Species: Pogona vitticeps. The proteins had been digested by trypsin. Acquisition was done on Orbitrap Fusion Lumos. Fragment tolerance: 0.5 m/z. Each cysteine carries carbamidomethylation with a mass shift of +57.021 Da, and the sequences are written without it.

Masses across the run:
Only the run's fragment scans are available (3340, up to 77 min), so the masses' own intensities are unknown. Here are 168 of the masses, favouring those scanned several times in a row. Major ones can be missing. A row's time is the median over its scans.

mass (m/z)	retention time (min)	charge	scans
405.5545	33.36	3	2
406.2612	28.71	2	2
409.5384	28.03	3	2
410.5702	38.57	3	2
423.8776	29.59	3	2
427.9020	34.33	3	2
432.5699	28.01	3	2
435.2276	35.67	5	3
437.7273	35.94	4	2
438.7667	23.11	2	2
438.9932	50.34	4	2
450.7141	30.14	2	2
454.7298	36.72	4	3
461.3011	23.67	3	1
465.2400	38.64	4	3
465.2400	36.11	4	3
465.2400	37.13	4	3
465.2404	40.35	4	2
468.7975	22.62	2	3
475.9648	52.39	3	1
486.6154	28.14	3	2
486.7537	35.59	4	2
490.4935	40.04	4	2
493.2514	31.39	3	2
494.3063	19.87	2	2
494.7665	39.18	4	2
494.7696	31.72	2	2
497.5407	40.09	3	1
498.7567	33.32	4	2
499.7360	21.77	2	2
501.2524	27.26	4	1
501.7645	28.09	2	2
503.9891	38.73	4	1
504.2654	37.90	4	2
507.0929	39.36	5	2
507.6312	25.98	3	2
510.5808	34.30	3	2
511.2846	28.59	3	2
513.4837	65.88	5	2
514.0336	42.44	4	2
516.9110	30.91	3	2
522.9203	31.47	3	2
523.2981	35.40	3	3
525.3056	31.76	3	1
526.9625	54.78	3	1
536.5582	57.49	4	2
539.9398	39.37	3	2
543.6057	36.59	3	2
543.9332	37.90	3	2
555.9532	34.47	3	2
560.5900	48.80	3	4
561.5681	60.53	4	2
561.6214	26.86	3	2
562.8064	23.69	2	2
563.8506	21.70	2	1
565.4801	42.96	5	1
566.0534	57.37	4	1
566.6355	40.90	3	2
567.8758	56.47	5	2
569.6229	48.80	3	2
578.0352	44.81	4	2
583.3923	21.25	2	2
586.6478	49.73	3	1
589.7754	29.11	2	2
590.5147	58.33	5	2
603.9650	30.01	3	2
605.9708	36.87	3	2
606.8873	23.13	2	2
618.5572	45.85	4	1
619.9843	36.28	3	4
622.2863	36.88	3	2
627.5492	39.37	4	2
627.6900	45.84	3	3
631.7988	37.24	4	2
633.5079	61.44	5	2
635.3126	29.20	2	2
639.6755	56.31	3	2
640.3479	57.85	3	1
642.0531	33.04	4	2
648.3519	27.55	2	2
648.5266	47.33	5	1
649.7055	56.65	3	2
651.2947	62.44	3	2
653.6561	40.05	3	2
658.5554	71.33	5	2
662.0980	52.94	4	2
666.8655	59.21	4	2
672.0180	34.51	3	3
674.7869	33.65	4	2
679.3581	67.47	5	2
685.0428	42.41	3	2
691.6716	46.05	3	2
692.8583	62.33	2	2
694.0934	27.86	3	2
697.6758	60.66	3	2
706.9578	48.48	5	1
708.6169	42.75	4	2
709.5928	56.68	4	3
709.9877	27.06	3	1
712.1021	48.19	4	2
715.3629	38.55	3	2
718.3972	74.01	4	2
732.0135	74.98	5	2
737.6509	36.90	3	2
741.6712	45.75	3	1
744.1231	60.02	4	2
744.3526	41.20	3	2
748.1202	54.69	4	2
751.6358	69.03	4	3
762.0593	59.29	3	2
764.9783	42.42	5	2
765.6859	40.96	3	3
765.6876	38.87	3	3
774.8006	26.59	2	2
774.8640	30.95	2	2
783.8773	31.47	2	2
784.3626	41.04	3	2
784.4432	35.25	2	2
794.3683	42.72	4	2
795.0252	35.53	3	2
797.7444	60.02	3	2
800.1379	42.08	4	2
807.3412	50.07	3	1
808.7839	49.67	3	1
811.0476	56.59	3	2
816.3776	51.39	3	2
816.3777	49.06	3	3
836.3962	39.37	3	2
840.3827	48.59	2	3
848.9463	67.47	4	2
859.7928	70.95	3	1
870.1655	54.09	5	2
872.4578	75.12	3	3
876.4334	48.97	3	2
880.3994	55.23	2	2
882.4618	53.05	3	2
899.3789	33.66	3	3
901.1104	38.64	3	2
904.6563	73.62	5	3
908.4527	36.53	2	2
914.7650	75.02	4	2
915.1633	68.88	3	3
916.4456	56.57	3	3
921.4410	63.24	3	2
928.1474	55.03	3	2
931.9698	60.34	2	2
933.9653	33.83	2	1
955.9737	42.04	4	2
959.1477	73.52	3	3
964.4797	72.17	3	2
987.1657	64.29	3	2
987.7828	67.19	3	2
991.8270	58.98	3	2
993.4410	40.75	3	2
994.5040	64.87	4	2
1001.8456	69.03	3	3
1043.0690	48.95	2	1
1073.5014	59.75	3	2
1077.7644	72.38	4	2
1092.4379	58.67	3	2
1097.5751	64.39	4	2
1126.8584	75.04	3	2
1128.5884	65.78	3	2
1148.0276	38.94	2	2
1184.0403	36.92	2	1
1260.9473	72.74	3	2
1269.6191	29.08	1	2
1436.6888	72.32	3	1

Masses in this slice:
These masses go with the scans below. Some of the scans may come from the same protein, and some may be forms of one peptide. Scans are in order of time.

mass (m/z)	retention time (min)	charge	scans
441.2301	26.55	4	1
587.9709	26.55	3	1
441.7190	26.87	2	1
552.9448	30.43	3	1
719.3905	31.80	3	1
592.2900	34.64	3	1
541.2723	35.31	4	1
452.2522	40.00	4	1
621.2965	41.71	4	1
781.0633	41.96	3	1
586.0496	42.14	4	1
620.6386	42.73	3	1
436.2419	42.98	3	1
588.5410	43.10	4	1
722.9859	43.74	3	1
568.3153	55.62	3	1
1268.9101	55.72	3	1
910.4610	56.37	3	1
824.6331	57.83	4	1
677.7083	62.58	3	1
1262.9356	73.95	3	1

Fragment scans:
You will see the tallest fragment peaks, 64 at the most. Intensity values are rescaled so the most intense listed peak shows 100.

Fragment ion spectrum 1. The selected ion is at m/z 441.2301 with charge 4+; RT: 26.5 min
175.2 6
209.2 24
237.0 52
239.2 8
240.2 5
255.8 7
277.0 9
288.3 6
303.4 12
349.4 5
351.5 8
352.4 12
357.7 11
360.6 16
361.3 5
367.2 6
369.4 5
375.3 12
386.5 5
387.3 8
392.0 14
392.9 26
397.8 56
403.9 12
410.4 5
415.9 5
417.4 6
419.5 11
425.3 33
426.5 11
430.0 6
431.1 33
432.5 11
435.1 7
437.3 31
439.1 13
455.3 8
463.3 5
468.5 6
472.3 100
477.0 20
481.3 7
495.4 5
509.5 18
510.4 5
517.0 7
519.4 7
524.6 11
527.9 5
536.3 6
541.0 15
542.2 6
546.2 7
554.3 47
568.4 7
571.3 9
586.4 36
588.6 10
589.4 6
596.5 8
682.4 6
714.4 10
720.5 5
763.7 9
Ranking:
1) HVSDDQKTHKNPSLR | 99%
Source protein: Adenylyl cyclase-associated protein (CAP2, A0A6J0V8N1)
Fragment annotation: 175.2 is y(1) +R, 288.3 is y(2) +L, 375.3 is y(3) +S, 472.3 is y(4) +P, 586.4 is y(5) +N, 714.4 is y(6) +K, 357.7 is y(6)++, 477.0 is y(8)++ +TH, 541.0 is y(9)++ +K, 403.9 is y(10)+++ +Q, 763.7 is y(13)++ +SDD, 509.5 is y(13)+++, 439.1 is b(4), 554.3 is b(5) +D, 682.4 is b(6) +Q, 392.9 is b(10)+++, 431.1 is b(11)+++ +N, 455.3 is y(4)-NH3, 568.4 is y(5)-H2O, 536.3 is b(5)-H2O, 209.2 is a(2), 237.0 is y(4)++ or b(2)

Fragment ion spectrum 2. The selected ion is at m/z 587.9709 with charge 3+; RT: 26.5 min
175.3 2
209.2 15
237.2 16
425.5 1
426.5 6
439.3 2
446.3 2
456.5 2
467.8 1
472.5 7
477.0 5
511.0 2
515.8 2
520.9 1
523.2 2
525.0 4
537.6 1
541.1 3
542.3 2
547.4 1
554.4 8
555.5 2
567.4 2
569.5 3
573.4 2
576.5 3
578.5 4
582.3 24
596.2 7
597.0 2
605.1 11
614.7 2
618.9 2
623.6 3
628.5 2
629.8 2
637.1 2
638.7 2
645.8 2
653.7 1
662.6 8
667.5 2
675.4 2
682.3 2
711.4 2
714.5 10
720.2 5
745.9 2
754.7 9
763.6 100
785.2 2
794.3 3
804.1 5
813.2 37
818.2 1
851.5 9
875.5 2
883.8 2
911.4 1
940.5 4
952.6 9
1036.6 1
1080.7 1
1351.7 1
The same neutral mass as scan 1, in a different charge state and at about the same time. The peaks in common include that scan's b(5), b(6), y(1), y(4), y(6), y(8)++, y(9)++ and y(13)++.
Ranking:
1) HVSDDQKTHKNPSLR | 99%
Source protein: Adenylyl cyclase-associated protein (CAP2, A0A6J0V8N1)
Fragment annotation: 175.3 is y(1) +R, 472.5 is y(4) +PSL, 714.5 is y(6) +KN, 851.5 is y(7) +H, 426.5 is y(7)++, 952.6 is y(8) +T, 477.0 is y(8)++, 1080.7 is y(9) +K, 541.1 is y(9)++, 605.1 is y(10)++ +Q, 662.6 is y(11)++ +D, 720.2 is y(12)++ +D, 763.6 is y(13)++ +S, 813.2 is y(14)++ +V, 237.2 is b(2) +HV, 554.4 is b(5) +SDD, 682.3 is b(6) +Q, 525.0 is b(9)++ +KTH, 645.8 is b(11)++ +KN, 794.3 is b(14)++ +PSL, 754.7 is y(13)-H2O++, 804.1 is y(14)-H2O++, 637.1 is b(11)-H2O++, 209.2 is a(2), 582.3 is precursor-H2O+++, 555.5 is b(5) isotope

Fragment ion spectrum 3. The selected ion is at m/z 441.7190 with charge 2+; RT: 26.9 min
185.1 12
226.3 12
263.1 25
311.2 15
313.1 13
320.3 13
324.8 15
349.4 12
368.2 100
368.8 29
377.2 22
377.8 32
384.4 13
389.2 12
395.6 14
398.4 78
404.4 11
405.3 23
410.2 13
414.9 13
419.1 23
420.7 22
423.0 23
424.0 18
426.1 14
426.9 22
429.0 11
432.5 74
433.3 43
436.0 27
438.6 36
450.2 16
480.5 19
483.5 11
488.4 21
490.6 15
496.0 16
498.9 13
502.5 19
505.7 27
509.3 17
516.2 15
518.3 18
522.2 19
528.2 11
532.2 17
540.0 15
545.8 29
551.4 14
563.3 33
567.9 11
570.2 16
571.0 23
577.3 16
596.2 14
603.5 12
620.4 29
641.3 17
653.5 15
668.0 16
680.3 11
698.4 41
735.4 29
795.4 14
Ranking:
1) SPKHLGDE | 99%
Source protein: Voltage-gated monoatomic cation channel TMEM109 (TMEM109, A0A6J0TLV8)
Fragment annotation: 263.1 is y(2) +DE, 320.3 is y(3) +G, 570.2 is y(5) +HL, 698.4 is y(6) +K, 795.4 is y(7) +P, 398.4 is y(7)++, 185.1 is b(2) +SP, 450.2 is b(4) +KH, 563.3 is b(5) +L, 620.4 is b(6) +G, 735.4 is b(7) +D, 368.2 is b(7)++, 680.3 is y(6)-H2O, 432.5 is precursor-H2O++

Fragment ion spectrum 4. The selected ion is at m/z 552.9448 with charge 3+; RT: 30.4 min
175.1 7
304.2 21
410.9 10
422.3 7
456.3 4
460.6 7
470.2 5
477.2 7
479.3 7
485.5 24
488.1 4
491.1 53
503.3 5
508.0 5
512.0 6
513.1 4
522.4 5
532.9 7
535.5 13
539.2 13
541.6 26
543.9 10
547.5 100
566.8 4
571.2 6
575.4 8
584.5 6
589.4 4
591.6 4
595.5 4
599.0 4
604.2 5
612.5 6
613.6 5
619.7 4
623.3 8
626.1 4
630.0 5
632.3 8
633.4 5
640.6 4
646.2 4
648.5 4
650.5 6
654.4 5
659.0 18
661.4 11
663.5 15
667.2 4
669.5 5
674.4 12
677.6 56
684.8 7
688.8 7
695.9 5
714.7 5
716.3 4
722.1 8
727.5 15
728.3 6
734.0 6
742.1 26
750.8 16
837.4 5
Ranking:
1) GEHALRRYPSGEER | 99%
Source protein: NADH dehydrogenase [ubiquinone] iron-sulfur protein 8, mitochondrial (NDUFS8, A0ABM5F7U3)
Fragment annotation: 175.1 is y(1) +R, 304.2 is y(2) +E, 674.4 is y(6), 837.4 is y(7) +Y, 632.3 is y(10)++ +LRR, 491.1 is y(12)+++ +HA, 677.6 is b(12)++, 742.1 is b(13)++ +E, 575.4 is y(9)++ or b(10)-H2O++

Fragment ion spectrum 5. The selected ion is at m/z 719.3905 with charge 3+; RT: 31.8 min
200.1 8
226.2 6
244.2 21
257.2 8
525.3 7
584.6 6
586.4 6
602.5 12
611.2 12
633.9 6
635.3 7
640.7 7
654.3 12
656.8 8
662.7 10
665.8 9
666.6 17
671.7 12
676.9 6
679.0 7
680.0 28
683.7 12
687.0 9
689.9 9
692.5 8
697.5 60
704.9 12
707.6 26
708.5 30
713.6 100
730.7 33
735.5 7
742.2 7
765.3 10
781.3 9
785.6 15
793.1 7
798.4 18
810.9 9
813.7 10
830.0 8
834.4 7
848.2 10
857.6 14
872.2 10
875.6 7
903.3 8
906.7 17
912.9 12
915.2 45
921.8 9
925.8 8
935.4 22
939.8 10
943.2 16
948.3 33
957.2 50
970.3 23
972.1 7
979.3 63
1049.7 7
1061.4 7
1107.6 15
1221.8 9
Ranking:
1) AQGAPIRSPTKNHTPSPTAPK | 99%
Source protein: Adenylyl cyclase-associated protein (CAP2, A0A6J0V8N1)
Fragment annotation: 244.2 is y(2) +PK, 697.5 is y(7), 798.4 is y(8) +T, 935.4 is y(9) +H, 1049.7 is y(10) +N, 525.3 is y(10)++, 915.2 is y(17)++, 979.3 is y(19)++ +GA, 200.1 is b(2) +AQ, 1107.6 is b(11), 1221.8 is b(12) +N, 611.2 is b(12)++, 680.0 is b(13)++ +H, 730.7 is b(14)++ +T, 921.8 is b(18)++, 957.2 is b(19)++ +A, 226.2 is y(2)-H2O, 857.6 is y(16)-H2O++, 602.5 is b(12)-H2O++, 948.3 is b(19)-H2O++, 257.2 is b(3) or y(5)++, 713.6 is precursor-H2O+++

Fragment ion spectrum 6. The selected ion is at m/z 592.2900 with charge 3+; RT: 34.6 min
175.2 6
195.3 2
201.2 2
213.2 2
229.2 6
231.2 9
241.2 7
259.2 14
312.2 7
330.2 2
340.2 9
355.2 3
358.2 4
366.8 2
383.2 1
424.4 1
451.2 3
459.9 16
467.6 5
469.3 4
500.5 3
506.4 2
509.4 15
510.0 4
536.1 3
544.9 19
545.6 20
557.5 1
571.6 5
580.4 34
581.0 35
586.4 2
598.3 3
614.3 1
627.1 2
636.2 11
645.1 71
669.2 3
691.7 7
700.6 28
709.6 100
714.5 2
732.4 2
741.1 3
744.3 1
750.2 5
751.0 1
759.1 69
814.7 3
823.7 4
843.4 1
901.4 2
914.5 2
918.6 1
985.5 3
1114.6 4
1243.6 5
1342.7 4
Ranking:
1) EEVEEAAVGESAKRDR | 99%
Source protein: Sarcalumenin isoform X1 (SRL, A0ABM5F115)
Fragment annotation: 175.2 is y(1) +R, 366.8 is y(6)++, 918.6 is y(8) +GE, 459.9 is y(8)++, 509.4 is y(9)++ +V, 544.9 is y(10)++ +A, 580.4 is y(11)++ +A, 645.1 is y(12)++ +E, 709.6 is y(13)++ +E, 759.1 is y(14)++ +V, 823.7 is y(15)++ +E, 259.2 is b(2) +EE, 358.2 is b(3) +V, 914.5 is b(9), 700.6 is y(13)-H2O++, 241.2 is b(2)-H2O, 469.3 is b(4)-H2O, 598.3 is b(5)-H2O, 669.2 is b(6)-H2O, 231.2 is a(2), 340.2 is b(3)-H2O or y(9)+++, 636.2 is y(12)-H2O++ or y(12)-NH3++, 586.4 is precursor-H2O+++

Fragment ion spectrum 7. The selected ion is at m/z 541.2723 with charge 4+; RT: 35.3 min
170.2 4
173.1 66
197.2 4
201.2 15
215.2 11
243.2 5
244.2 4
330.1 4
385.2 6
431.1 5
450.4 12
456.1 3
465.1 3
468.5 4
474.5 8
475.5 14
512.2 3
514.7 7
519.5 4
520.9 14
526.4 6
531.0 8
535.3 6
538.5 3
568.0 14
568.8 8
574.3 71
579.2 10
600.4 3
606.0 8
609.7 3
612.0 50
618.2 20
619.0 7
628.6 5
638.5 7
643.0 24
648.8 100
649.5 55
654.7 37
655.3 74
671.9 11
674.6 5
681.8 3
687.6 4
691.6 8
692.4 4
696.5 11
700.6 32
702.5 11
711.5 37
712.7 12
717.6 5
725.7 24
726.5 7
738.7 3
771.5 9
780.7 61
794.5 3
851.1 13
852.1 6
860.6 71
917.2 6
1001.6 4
Ranking: unassigned

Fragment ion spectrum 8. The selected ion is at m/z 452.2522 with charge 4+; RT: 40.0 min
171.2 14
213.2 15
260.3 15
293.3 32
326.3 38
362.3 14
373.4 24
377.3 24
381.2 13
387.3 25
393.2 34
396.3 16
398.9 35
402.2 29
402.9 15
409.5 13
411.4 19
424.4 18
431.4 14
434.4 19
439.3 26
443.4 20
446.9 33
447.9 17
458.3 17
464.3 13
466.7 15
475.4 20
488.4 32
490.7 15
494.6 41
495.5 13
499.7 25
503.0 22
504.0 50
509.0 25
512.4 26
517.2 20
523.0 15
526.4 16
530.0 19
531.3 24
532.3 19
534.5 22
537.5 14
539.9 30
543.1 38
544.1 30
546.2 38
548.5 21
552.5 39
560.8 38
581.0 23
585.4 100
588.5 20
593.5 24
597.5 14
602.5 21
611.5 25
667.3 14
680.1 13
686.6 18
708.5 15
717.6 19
Ranking:
1) GLEHRGKLDNTPDLIK | 99%
Source protein: Isocitrate dehydrogenase [NADP] (IDH2, A0ABM5EYM7)
Fragment annotation: 260.3 is y(2) +IK, 373.4 is y(3) +L, 488.4 is y(4) +D, 585.4 is y(5) +P, 293.3 is y(5)++, 686.6 is y(6) +T, 458.3 is y(8)++ +DN, 546.2 is y(14)+++, 171.2 is b(2) +GL, 593.5 is b(5) +EHR, 504.0 is b(9)++, 560.8 is b(10)++ +N, 611.5 is b(11)++ +T, 717.6 is b(13)++ +PD

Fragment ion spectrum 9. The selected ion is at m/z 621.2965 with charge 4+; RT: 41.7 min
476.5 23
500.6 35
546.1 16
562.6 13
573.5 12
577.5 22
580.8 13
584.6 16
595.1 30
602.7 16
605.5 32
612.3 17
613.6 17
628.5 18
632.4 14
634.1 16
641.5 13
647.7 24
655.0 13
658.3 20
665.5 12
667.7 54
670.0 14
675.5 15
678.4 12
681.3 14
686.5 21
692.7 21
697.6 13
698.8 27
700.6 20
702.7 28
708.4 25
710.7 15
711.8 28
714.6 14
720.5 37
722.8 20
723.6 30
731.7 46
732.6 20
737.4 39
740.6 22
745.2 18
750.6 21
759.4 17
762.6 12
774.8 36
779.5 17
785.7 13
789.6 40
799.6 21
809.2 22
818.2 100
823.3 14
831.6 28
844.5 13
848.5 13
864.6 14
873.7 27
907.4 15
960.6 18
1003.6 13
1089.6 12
Ranking: unknown

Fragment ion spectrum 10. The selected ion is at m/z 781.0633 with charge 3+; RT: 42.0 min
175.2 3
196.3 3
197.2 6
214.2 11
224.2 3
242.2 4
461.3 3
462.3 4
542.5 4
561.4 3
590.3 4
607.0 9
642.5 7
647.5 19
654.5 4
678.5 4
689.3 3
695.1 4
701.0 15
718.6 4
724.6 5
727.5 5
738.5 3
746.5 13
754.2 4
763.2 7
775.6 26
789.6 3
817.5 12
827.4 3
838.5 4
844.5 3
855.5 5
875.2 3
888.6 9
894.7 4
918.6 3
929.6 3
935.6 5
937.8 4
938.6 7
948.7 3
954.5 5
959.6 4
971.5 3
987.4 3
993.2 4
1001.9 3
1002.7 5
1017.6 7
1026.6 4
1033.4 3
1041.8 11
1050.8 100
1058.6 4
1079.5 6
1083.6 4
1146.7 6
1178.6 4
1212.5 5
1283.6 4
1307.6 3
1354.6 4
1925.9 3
Ranking:
1) QLPQSQREEVEEAAVGESAKR | 99%
Source protein: Sarcalumenin isoform X1 (SRL, A0ABM5F115)
Fragment annotation: 175.2 is y(1) +R, 461.3 is y(4) +SAK, 590.3 is y(5) +E, 647.5 is y(6) +G, 746.5 is y(7) +V, 817.5 is y(8) +A, 888.6 is y(9) +A, 1017.6 is y(10) +E, 1146.7 is y(11) +E, 894.7 is y(16)++, 1050.8 is y(19)++ +PQS, 701.0 is y(19)+++, 242.2 is b(2) +QL, 838.5 is b(7), 727.5 is b(12)++, 763.2 is b(13)++ +A, 993.2 is y(18)-H2O++, 1041.8 is y(19)-H2O++, 224.2 is b(2)-H2O, 1079.5 is b(9)-NH3, 1307.6 is b(11)-NH3, 718.6 is b(12)-H2O++, 789.6 is b(14)-H2O++, 214.2 is a(2)

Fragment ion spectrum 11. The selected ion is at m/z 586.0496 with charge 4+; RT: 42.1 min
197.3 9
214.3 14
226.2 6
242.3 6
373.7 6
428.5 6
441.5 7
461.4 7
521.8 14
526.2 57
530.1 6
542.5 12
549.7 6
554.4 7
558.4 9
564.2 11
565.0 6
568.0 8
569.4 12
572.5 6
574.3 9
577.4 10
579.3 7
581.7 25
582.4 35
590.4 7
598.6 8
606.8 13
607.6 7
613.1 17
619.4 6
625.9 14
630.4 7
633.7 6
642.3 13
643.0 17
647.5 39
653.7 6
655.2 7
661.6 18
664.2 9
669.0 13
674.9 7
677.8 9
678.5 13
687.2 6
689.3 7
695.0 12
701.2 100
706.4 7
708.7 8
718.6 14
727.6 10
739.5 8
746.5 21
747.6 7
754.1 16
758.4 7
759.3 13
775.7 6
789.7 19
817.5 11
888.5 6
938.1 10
Same neutral mass as scan 10, at another charge and at about the same time. Recurring here: that scan's b(2), b(12)++, y(4), y(5), y(6), y(7), y(8) and y(9).
Ranking:
1) QLPQSQREEVEEAAVGESAKR | 99%
Source protein: Sarcalumenin isoform X1 (SRL, A0ABM5F115)
Fragment annotation: 461.4 is y(4), 590.4 is y(5) +E, 647.5 is y(6) +G, 746.5 is y(7) +V, 817.5 is y(8) +A, 888.5 is y(9) +A, 938.1 is y(17)++, 625.9 is y(17)+++, 242.3 is b(2) +QL, 554.4 is b(5) +PQS, 598.6 is b(10)++, 727.6 is b(12)++ +EE, 630.4 is y(6)-NH3, 718.6 is b(12)-H2O++, 754.1 is b(13)-H2O++, 789.7 is b(14)-H2O++, 214.3 is a(2), 581.7 is precursor-H2O++++, 747.6 is y(7) isotope

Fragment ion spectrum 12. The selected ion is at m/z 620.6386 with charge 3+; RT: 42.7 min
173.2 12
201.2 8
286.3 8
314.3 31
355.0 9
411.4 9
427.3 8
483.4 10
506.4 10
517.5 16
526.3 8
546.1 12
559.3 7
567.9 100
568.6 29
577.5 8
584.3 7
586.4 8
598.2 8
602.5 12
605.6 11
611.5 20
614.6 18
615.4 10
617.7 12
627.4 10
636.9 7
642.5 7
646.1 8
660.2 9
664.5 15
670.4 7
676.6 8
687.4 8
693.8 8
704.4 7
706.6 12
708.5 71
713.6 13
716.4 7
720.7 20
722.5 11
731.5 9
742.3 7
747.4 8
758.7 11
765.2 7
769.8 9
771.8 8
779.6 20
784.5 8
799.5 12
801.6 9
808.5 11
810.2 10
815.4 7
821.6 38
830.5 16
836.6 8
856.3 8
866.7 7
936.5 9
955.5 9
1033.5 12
Ranking:
1) SLTPKEGNPDDTVVEMK | 99%
Source protein: Basal cell adhesion molecule (BCAM, A0ABM5ETE6)
Fragment annotation: 506.4 is y(4), 605.6 is y(5) +V, 706.6 is y(6) +T, 821.6 is y(7) +D, 411.4 is y(7)++, 936.5 is y(8) +D, 1033.5 is y(9) +P, 517.5 is y(9)++, 731.5 is y(13)++, 830.5 is y(15)++ +TP, 201.2 is b(2) +SL, 713.6 is b(7), 173.2 is a(2)

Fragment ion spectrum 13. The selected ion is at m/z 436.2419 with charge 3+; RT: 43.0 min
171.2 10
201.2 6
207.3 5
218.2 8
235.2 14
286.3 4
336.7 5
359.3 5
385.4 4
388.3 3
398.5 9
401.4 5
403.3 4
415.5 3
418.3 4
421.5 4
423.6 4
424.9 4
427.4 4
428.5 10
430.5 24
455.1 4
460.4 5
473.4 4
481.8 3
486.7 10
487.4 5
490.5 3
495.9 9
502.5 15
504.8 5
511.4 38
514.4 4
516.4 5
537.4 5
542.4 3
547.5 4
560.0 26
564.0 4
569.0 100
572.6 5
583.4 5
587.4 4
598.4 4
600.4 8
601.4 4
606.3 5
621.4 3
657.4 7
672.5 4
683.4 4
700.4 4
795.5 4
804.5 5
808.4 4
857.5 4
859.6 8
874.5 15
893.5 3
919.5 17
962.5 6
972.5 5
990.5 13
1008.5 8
Ranking:
1) GLDFSDRIGKAK | 99%
Source protein: Dynactin subunit 2 (DCTN2, A0A6J0SCQ9)
Fragment annotation: 218.2 is y(2) +AK, 403.3 is y(4) +GK, 516.4 is y(5) +I, 672.5 is y(6) +R, 874.5 is y(8) +SD, 511.4 is y(9)++ +F, 569.0 is y(10)++ +D, 171.2 is b(2) +GL, 286.3 is b(3) +D, 560.0 is y(10)-H2O++, 430.5 is precursor-H2O+++

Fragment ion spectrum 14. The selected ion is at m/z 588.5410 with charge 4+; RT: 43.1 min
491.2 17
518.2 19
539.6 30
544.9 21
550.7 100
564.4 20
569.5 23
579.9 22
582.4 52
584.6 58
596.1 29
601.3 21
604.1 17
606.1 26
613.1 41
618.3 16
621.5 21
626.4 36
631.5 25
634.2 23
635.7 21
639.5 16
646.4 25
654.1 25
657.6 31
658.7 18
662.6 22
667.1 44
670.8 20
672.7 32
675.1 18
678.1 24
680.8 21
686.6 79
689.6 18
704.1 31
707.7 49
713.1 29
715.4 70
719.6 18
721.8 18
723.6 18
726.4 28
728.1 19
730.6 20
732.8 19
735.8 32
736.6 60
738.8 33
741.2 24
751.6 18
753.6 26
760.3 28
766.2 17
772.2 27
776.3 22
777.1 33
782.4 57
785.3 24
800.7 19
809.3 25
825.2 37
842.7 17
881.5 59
Ranking:
1) HAHGDQYKATDFVVDKSGTFK | 99%
Source protein: Isocitrate dehydrogenase [NADP] (IDH2, A0ABM5EYM7)
Fragment annotation: 782.4 is y(7), 881.5 is y(8) +V, 564.4 is y(10)++ +FV, 672.7 is y(12)++ +TD, 772.2 is y(14)++ +KA, 738.8 is y(20)+++, 518.2 is b(5), 646.4 is b(6) +Q, 809.3 is b(7) +Y, 613.1 is b(11)++, 686.6 is b(12)++ +F, 735.8 is b(13)++ or b(20)+++

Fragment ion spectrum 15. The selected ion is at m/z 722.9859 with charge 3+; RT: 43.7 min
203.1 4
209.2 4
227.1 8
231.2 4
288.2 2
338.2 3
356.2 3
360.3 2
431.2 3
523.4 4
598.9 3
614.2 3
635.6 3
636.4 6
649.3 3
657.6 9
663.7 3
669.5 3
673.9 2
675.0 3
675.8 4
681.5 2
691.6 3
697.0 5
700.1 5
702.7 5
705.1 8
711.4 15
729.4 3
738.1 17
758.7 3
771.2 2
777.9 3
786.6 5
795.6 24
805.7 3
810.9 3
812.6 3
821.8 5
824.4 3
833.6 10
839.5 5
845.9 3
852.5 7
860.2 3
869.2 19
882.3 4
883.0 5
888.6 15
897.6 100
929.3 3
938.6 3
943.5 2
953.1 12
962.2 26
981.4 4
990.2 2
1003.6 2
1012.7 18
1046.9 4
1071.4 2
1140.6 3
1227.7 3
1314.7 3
Ranking:
1) [+42.0106]-TTEGFDCSSCKESLYGRK | 99%
Source protein: Four and a half LIM domains protein 3 (FHL3, A0A6J0U6E6)
Fragment annotation: 360.3 is y(3) +GRK, 523.4 is y(4) +Y, 636.4 is y(5) +L, 852.5 is y(7) +ES, 1140.6 is y(9) +CK, 1227.7 is y(10) +S, 614.2 is y(10)++, 1314.7 is y(11) +S, 738.1 is y(12)++ +C, 795.6 is y(13)++ +D, 869.2 is y(14)++ +F, 897.6 is y(15)++ +G, 962.2 is y(16)++ +E, 1012.7 is y(17)++ +T, 431.2 is b(4), 888.6 is y(15)-H2O++, 953.1 is y(16)-H2O++, 227.1 is b(2)-H2O, 356.2 is b(3)-H2O

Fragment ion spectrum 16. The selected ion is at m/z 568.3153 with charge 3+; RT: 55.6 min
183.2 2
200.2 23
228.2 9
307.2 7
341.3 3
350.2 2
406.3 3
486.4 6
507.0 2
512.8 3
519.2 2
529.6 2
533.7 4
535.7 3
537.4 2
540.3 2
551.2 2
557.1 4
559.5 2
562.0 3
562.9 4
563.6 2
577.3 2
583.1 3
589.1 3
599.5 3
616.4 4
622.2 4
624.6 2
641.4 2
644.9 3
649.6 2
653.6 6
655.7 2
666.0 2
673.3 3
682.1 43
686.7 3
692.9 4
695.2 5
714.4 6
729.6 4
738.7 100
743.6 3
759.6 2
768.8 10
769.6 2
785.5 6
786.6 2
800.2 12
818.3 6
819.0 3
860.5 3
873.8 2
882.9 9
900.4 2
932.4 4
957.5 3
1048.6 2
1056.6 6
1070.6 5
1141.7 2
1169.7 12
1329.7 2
Ranking:
1) NILGGTVFREPIVCK | 99%
Source protein: Isocitrate dehydrogenase [NADP] (IDH2, A0ABM5EYM7)
Fragment annotation: 307.2 is y(2) +CK, 406.3 is y(3) +V, 1048.6 is y(8), 653.6 is y(11)++ +GTV, 682.1 is y(12)++ +G, 738.7 is y(13)++ +L, 228.2 is b(2) +NI, 341.3 is b(3) +L, 649.6 is b(12)++, 599.5 is y(5)-NH3, 785.5 is b(8)-NH3, 1070.6 is b(10)-NH3, 200.2 is a(2), 786.6 is b(8)-NH3 isotope

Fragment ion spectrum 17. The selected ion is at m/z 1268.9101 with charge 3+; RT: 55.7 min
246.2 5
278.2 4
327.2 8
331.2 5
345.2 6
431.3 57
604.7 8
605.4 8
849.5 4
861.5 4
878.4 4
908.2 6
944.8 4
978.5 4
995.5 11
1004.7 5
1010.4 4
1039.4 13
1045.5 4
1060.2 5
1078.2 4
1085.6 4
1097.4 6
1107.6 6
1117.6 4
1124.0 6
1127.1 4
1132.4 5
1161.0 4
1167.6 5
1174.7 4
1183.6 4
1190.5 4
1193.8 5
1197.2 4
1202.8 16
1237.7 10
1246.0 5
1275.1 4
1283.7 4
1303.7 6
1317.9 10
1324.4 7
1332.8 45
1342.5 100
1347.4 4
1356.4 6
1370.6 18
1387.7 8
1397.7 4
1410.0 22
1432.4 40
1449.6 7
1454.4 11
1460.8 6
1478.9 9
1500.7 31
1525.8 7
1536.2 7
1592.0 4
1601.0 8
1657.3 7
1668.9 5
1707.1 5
Ranking:
1) YNLTLEDYEPYPDDGMGYGDYPKLPNKSQHER | 90%
Source protein: NADH dehydrogenase [ubiquinone] 1 beta subcomplex subunit 8, mitochondrial (NDUFB8, A0A6J0TEJ4)
Fragment annotation: 995.5 is y(8), 1668.9 is y(14), 1010.4 is y(17)++ +MGY, 1039.4 is y(18)++ +G, 1202.8 is y(21)++ +PDD, 1332.8 is y(23)++ +PY, 1536.2 is y(26)++ +DYE, 1601.0 is y(27)++ +E, 1657.3 is y(28)++ +L, 278.2 is b(2) +YN, 605.4 is b(5) +LTL, 849.5 is b(7) +ED, 1097.4 is b(19)++, 1454.4 is b(25)++, 1275.1 is y(22)-H2O++, 1478.9 is y(25)++ or y(12)-H2O

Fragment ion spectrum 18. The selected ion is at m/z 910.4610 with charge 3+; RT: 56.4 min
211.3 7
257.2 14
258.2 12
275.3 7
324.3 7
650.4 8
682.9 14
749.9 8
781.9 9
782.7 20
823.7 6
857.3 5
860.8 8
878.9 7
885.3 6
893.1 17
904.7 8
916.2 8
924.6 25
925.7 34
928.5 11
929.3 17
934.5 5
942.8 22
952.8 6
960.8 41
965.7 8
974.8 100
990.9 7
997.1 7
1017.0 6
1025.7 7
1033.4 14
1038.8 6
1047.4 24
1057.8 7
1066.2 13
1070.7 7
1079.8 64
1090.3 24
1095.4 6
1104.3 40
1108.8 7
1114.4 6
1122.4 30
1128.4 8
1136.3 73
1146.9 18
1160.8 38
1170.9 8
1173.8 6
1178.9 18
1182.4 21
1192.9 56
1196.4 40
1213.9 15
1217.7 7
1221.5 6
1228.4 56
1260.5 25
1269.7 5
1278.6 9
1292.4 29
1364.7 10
Ranking:
1) TGERTNPM[+15.9949]PSGRFDSAQVPLILAQQ | 90%
Source protein: Alpha-sarcoglycan (SGCA, A0A6J0TQE4)
Fragment annotation: 275.3 is y(2) +QQ, 782.7 is y(7), 1221.5 is y(22)++, 781.9 is b(14)++, 860.8 is b(16)++ +SA, 974.8 is b(18)++ +QV, 1079.8 is b(20)++ +PL, 1136.3 is b(21)++ +I, 1192.9 is b(22)++ +L, 1228.4 is b(23)++ +A, 1292.4 is b(24)++ +Q, 257.2 is y(2)-H2O, 885.3 is b(8)-H2O, 904.7 is precursor-H2O+++

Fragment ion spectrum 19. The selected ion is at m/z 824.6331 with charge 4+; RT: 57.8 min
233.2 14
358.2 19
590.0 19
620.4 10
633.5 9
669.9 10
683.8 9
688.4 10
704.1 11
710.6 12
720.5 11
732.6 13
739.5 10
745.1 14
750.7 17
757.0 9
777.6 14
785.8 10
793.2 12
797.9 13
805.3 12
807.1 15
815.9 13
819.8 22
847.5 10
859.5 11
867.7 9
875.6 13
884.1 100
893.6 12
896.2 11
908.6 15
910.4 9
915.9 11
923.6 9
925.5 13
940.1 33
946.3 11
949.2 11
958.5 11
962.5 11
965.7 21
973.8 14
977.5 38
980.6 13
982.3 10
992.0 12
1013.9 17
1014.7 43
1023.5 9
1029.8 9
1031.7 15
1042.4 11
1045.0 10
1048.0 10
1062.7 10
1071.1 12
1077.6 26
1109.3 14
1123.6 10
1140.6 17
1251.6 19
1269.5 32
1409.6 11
Ranking:
1) KYNLTLEDYEPYPDDGMGYGDYPKLPNK | 90%
Source protein: NADH dehydrogenase [ubiquinone] 1 beta subcomplex subunit 8, mitochondrial (NDUFB8, A0A6J0TEJ4)
Fragment annotation: 358.2 is y(3) +PNK, 859.5 is y(7), 1031.7 is y(9) +GD, 1251.6 is y(11) +GY, 720.5 is y(13)++ +GM, 884.1 is y(16)++ +PDD, 590.0 is y(16)+++, 965.7 is y(17)++ +Y, 620.4 is b(5), 977.5 is b(8) +LED, 1140.6 is b(9) +Y, 1269.5 is b(10) +E, 683.8 is b(11)++ +P, 1123.6 is b(9)-NH3, 1042.4 is b(18)-H2O++, 1013.9 is y(18)++ or b(17)-H2O++

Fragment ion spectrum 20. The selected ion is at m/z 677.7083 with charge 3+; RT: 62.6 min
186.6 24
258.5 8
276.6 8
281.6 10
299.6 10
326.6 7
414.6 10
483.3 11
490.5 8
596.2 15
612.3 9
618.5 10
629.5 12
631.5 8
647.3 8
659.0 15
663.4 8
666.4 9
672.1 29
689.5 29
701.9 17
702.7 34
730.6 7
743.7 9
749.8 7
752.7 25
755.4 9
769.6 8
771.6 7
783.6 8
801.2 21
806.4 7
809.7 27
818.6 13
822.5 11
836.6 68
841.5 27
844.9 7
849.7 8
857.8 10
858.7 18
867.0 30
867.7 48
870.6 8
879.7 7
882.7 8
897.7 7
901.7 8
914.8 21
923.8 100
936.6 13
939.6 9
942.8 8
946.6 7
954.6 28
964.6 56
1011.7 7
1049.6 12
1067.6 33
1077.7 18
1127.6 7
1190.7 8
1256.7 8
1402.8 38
Ranking:
1) GKLDNTPDLIKFAQTLEK | 99%
Source protein: Isocitrate dehydrogenase [NADP] (IDH2, A0ABM5EYM7)
Fragment annotation: 618.5 is y(5), 689.5 is y(6) +A, 836.6 is y(7) +F, 964.6 is y(8) +K, 1077.7 is y(9) +I, 1190.7 is y(10) +L, 596.2 is y(10)++, 1402.8 is y(12) +PD, 701.9 is y(12)++, 752.7 is y(13)++ +T, 809.7 is y(14)++ +N, 867.0 is y(15)++ +D, 923.8 is y(16)++ +L, 659.0 is y(17)+++ +K, 629.5 is b(6), 841.5 is b(8) +PD, 954.6 is b(9) +L, 1067.6 is b(10) +I, 771.6 is b(14)++, 818.6 is y(7)-H2O, 946.6 is y(8)-H2O, 743.7 is y(13)-H2O++, 914.8 is y(16)-H2O++, 612.3 is b(6)-NH3, 936.6 is b(9)-H2O, 1049.6 is b(10)-H2O

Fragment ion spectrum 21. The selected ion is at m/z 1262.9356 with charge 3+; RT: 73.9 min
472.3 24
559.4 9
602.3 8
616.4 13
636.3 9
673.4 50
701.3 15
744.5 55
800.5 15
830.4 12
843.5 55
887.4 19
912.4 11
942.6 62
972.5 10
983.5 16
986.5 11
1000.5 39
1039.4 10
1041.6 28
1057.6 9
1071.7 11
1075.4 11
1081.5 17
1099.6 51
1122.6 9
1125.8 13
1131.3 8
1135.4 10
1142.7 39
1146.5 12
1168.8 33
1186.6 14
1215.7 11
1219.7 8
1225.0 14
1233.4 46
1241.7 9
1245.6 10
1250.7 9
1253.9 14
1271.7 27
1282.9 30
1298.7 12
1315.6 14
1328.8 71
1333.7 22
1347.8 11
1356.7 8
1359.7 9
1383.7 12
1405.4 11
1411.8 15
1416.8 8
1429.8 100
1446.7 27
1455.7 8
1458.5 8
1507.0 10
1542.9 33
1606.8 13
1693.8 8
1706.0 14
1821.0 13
Ranking:
1) IGEPSDCAGIVSFLCSSDADYITGETVVVAGGSPSRL | 99%
Source protein: Dehydrogenase/reductase SDR family member 4-like isoform X1 (LOC110087810, A0ABM5EJ52)
Fragment annotation: 472.3 is y(4), 559.4 is y(5) +S, 616.4 is y(6) +G, 673.4 is y(7) +G, 744.5 is y(8) +A, 843.5 is y(9) +V, 942.6 is y(10) +V, 1041.6 is y(11) +V, 1142.7 is y(12) +T, 1271.7 is y(13) +E, 636.3 is y(13)++, 1328.8 is y(14) +G, 1429.8 is y(15) +T, 1542.9 is y(16) +I, 1706.0 is y(17) +Y, 1821.0 is y(18) +D, 830.4 is b(8), 887.4 is b(9) +G, 1000.5 is b(10) +I, 1099.6 is b(11) +V, 1186.6 is b(12) +S, 1333.7 is b(13) +F, 1446.7 is b(14) +L, 1606.8 is b(15) +C, 1693.8 is b(16) +S, 1411.8 is y(15)-H2O, 1081.5 is b(11)-H2O, 1315.6 is b(13)-H2O, 972.5 is a(10)

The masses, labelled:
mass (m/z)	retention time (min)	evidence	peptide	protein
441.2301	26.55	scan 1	HVSDDQKTHKNPSLR	CAP2
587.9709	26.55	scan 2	HVSDDQKTHKNPSLR	CAP2
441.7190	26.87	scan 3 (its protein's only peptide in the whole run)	SPKHLGDE	TMEM109 (rests on one peptide)
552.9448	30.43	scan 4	GEHALRRYPSGEER	NDUFS8
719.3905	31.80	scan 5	AQGAPIRSPTKNHTPSPTAPK	CAP2
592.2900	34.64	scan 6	EEVEEAAVGESAKRDR	SRL
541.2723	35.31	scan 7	unknown	-
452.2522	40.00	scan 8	GLEHRGKLDNTPDLIK	IDH2
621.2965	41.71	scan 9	unknown	-
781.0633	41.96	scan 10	QLPQSQREEVEEAAVGESAKR	SRL
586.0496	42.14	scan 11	QLPQSQREEVEEAAVGESAKR	SRL
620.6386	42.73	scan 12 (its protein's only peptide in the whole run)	SLTPKEGNPDDTVVEMK	BCAM (rests on one peptide)
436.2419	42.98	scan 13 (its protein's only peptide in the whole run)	GLDFSDRIGKAK	DCTN2 (rests on one peptide)
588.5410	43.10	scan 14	HAHGDQYKATDFVVDKSGTFK	IDH2
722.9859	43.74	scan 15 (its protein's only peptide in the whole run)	[+42.0106]-TTEGFDCSSCKESLYGRK	FHL3 (rests on one peptide)
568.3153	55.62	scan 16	NILGGTVFREPIVCK	IDH2
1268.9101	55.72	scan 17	YNLTLEDYEPYPDDGMGYGDYPKLPNKSQHER	NDUFB8
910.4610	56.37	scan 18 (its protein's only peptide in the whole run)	TGERTNPM[+15.9949]PSGRFDSAQVPLILAQQ	SGCA (rests on one peptide)
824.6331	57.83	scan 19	KYNLTLEDYEPYPDDGMGYGDYPKLPNK	NDUFB8
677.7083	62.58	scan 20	GKLDNTPDLIKFAQTLEK	IDH2
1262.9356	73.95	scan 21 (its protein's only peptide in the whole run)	IGEPSDCAGIVSFLCSSDADYITGETVVVAGGSPSRL	Dehydrogenase/reductase SDR family member 4-like isoform X1 (A0ABM5EJ52) (rests on one peptide)

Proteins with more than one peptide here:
- Scans 1, 2 and 5: 2 peptides of Adenylyl cyclase-associated protein (CAP2, A0A6J0V8N1). These scans cover residues 283-318 of its 481 residues.
- Scans 6, 10 and 11: 2 peptides of Sarcalumenin isoform X1 (SRL, A0ABM5F115). These scans cover residues 508-530 of its 981 residues.
- Scans 8, 14, 16 and 20: 4 peptides of Isocitrate dehydrogenase [NADP] (IDH2, A0ABM5EYM7). These scans cover residues 139-153, 171-191 and 376-398 of its 450 residues.
- Scans 17 and 19: 2 peptides of NADH dehydrogenase [ubiquinone] 1 beta subcomplex subunit 8, mitochondrial (NDUFB8, A0A6J0TEJ4). These scans cover residues 56-88 of its 184 residues.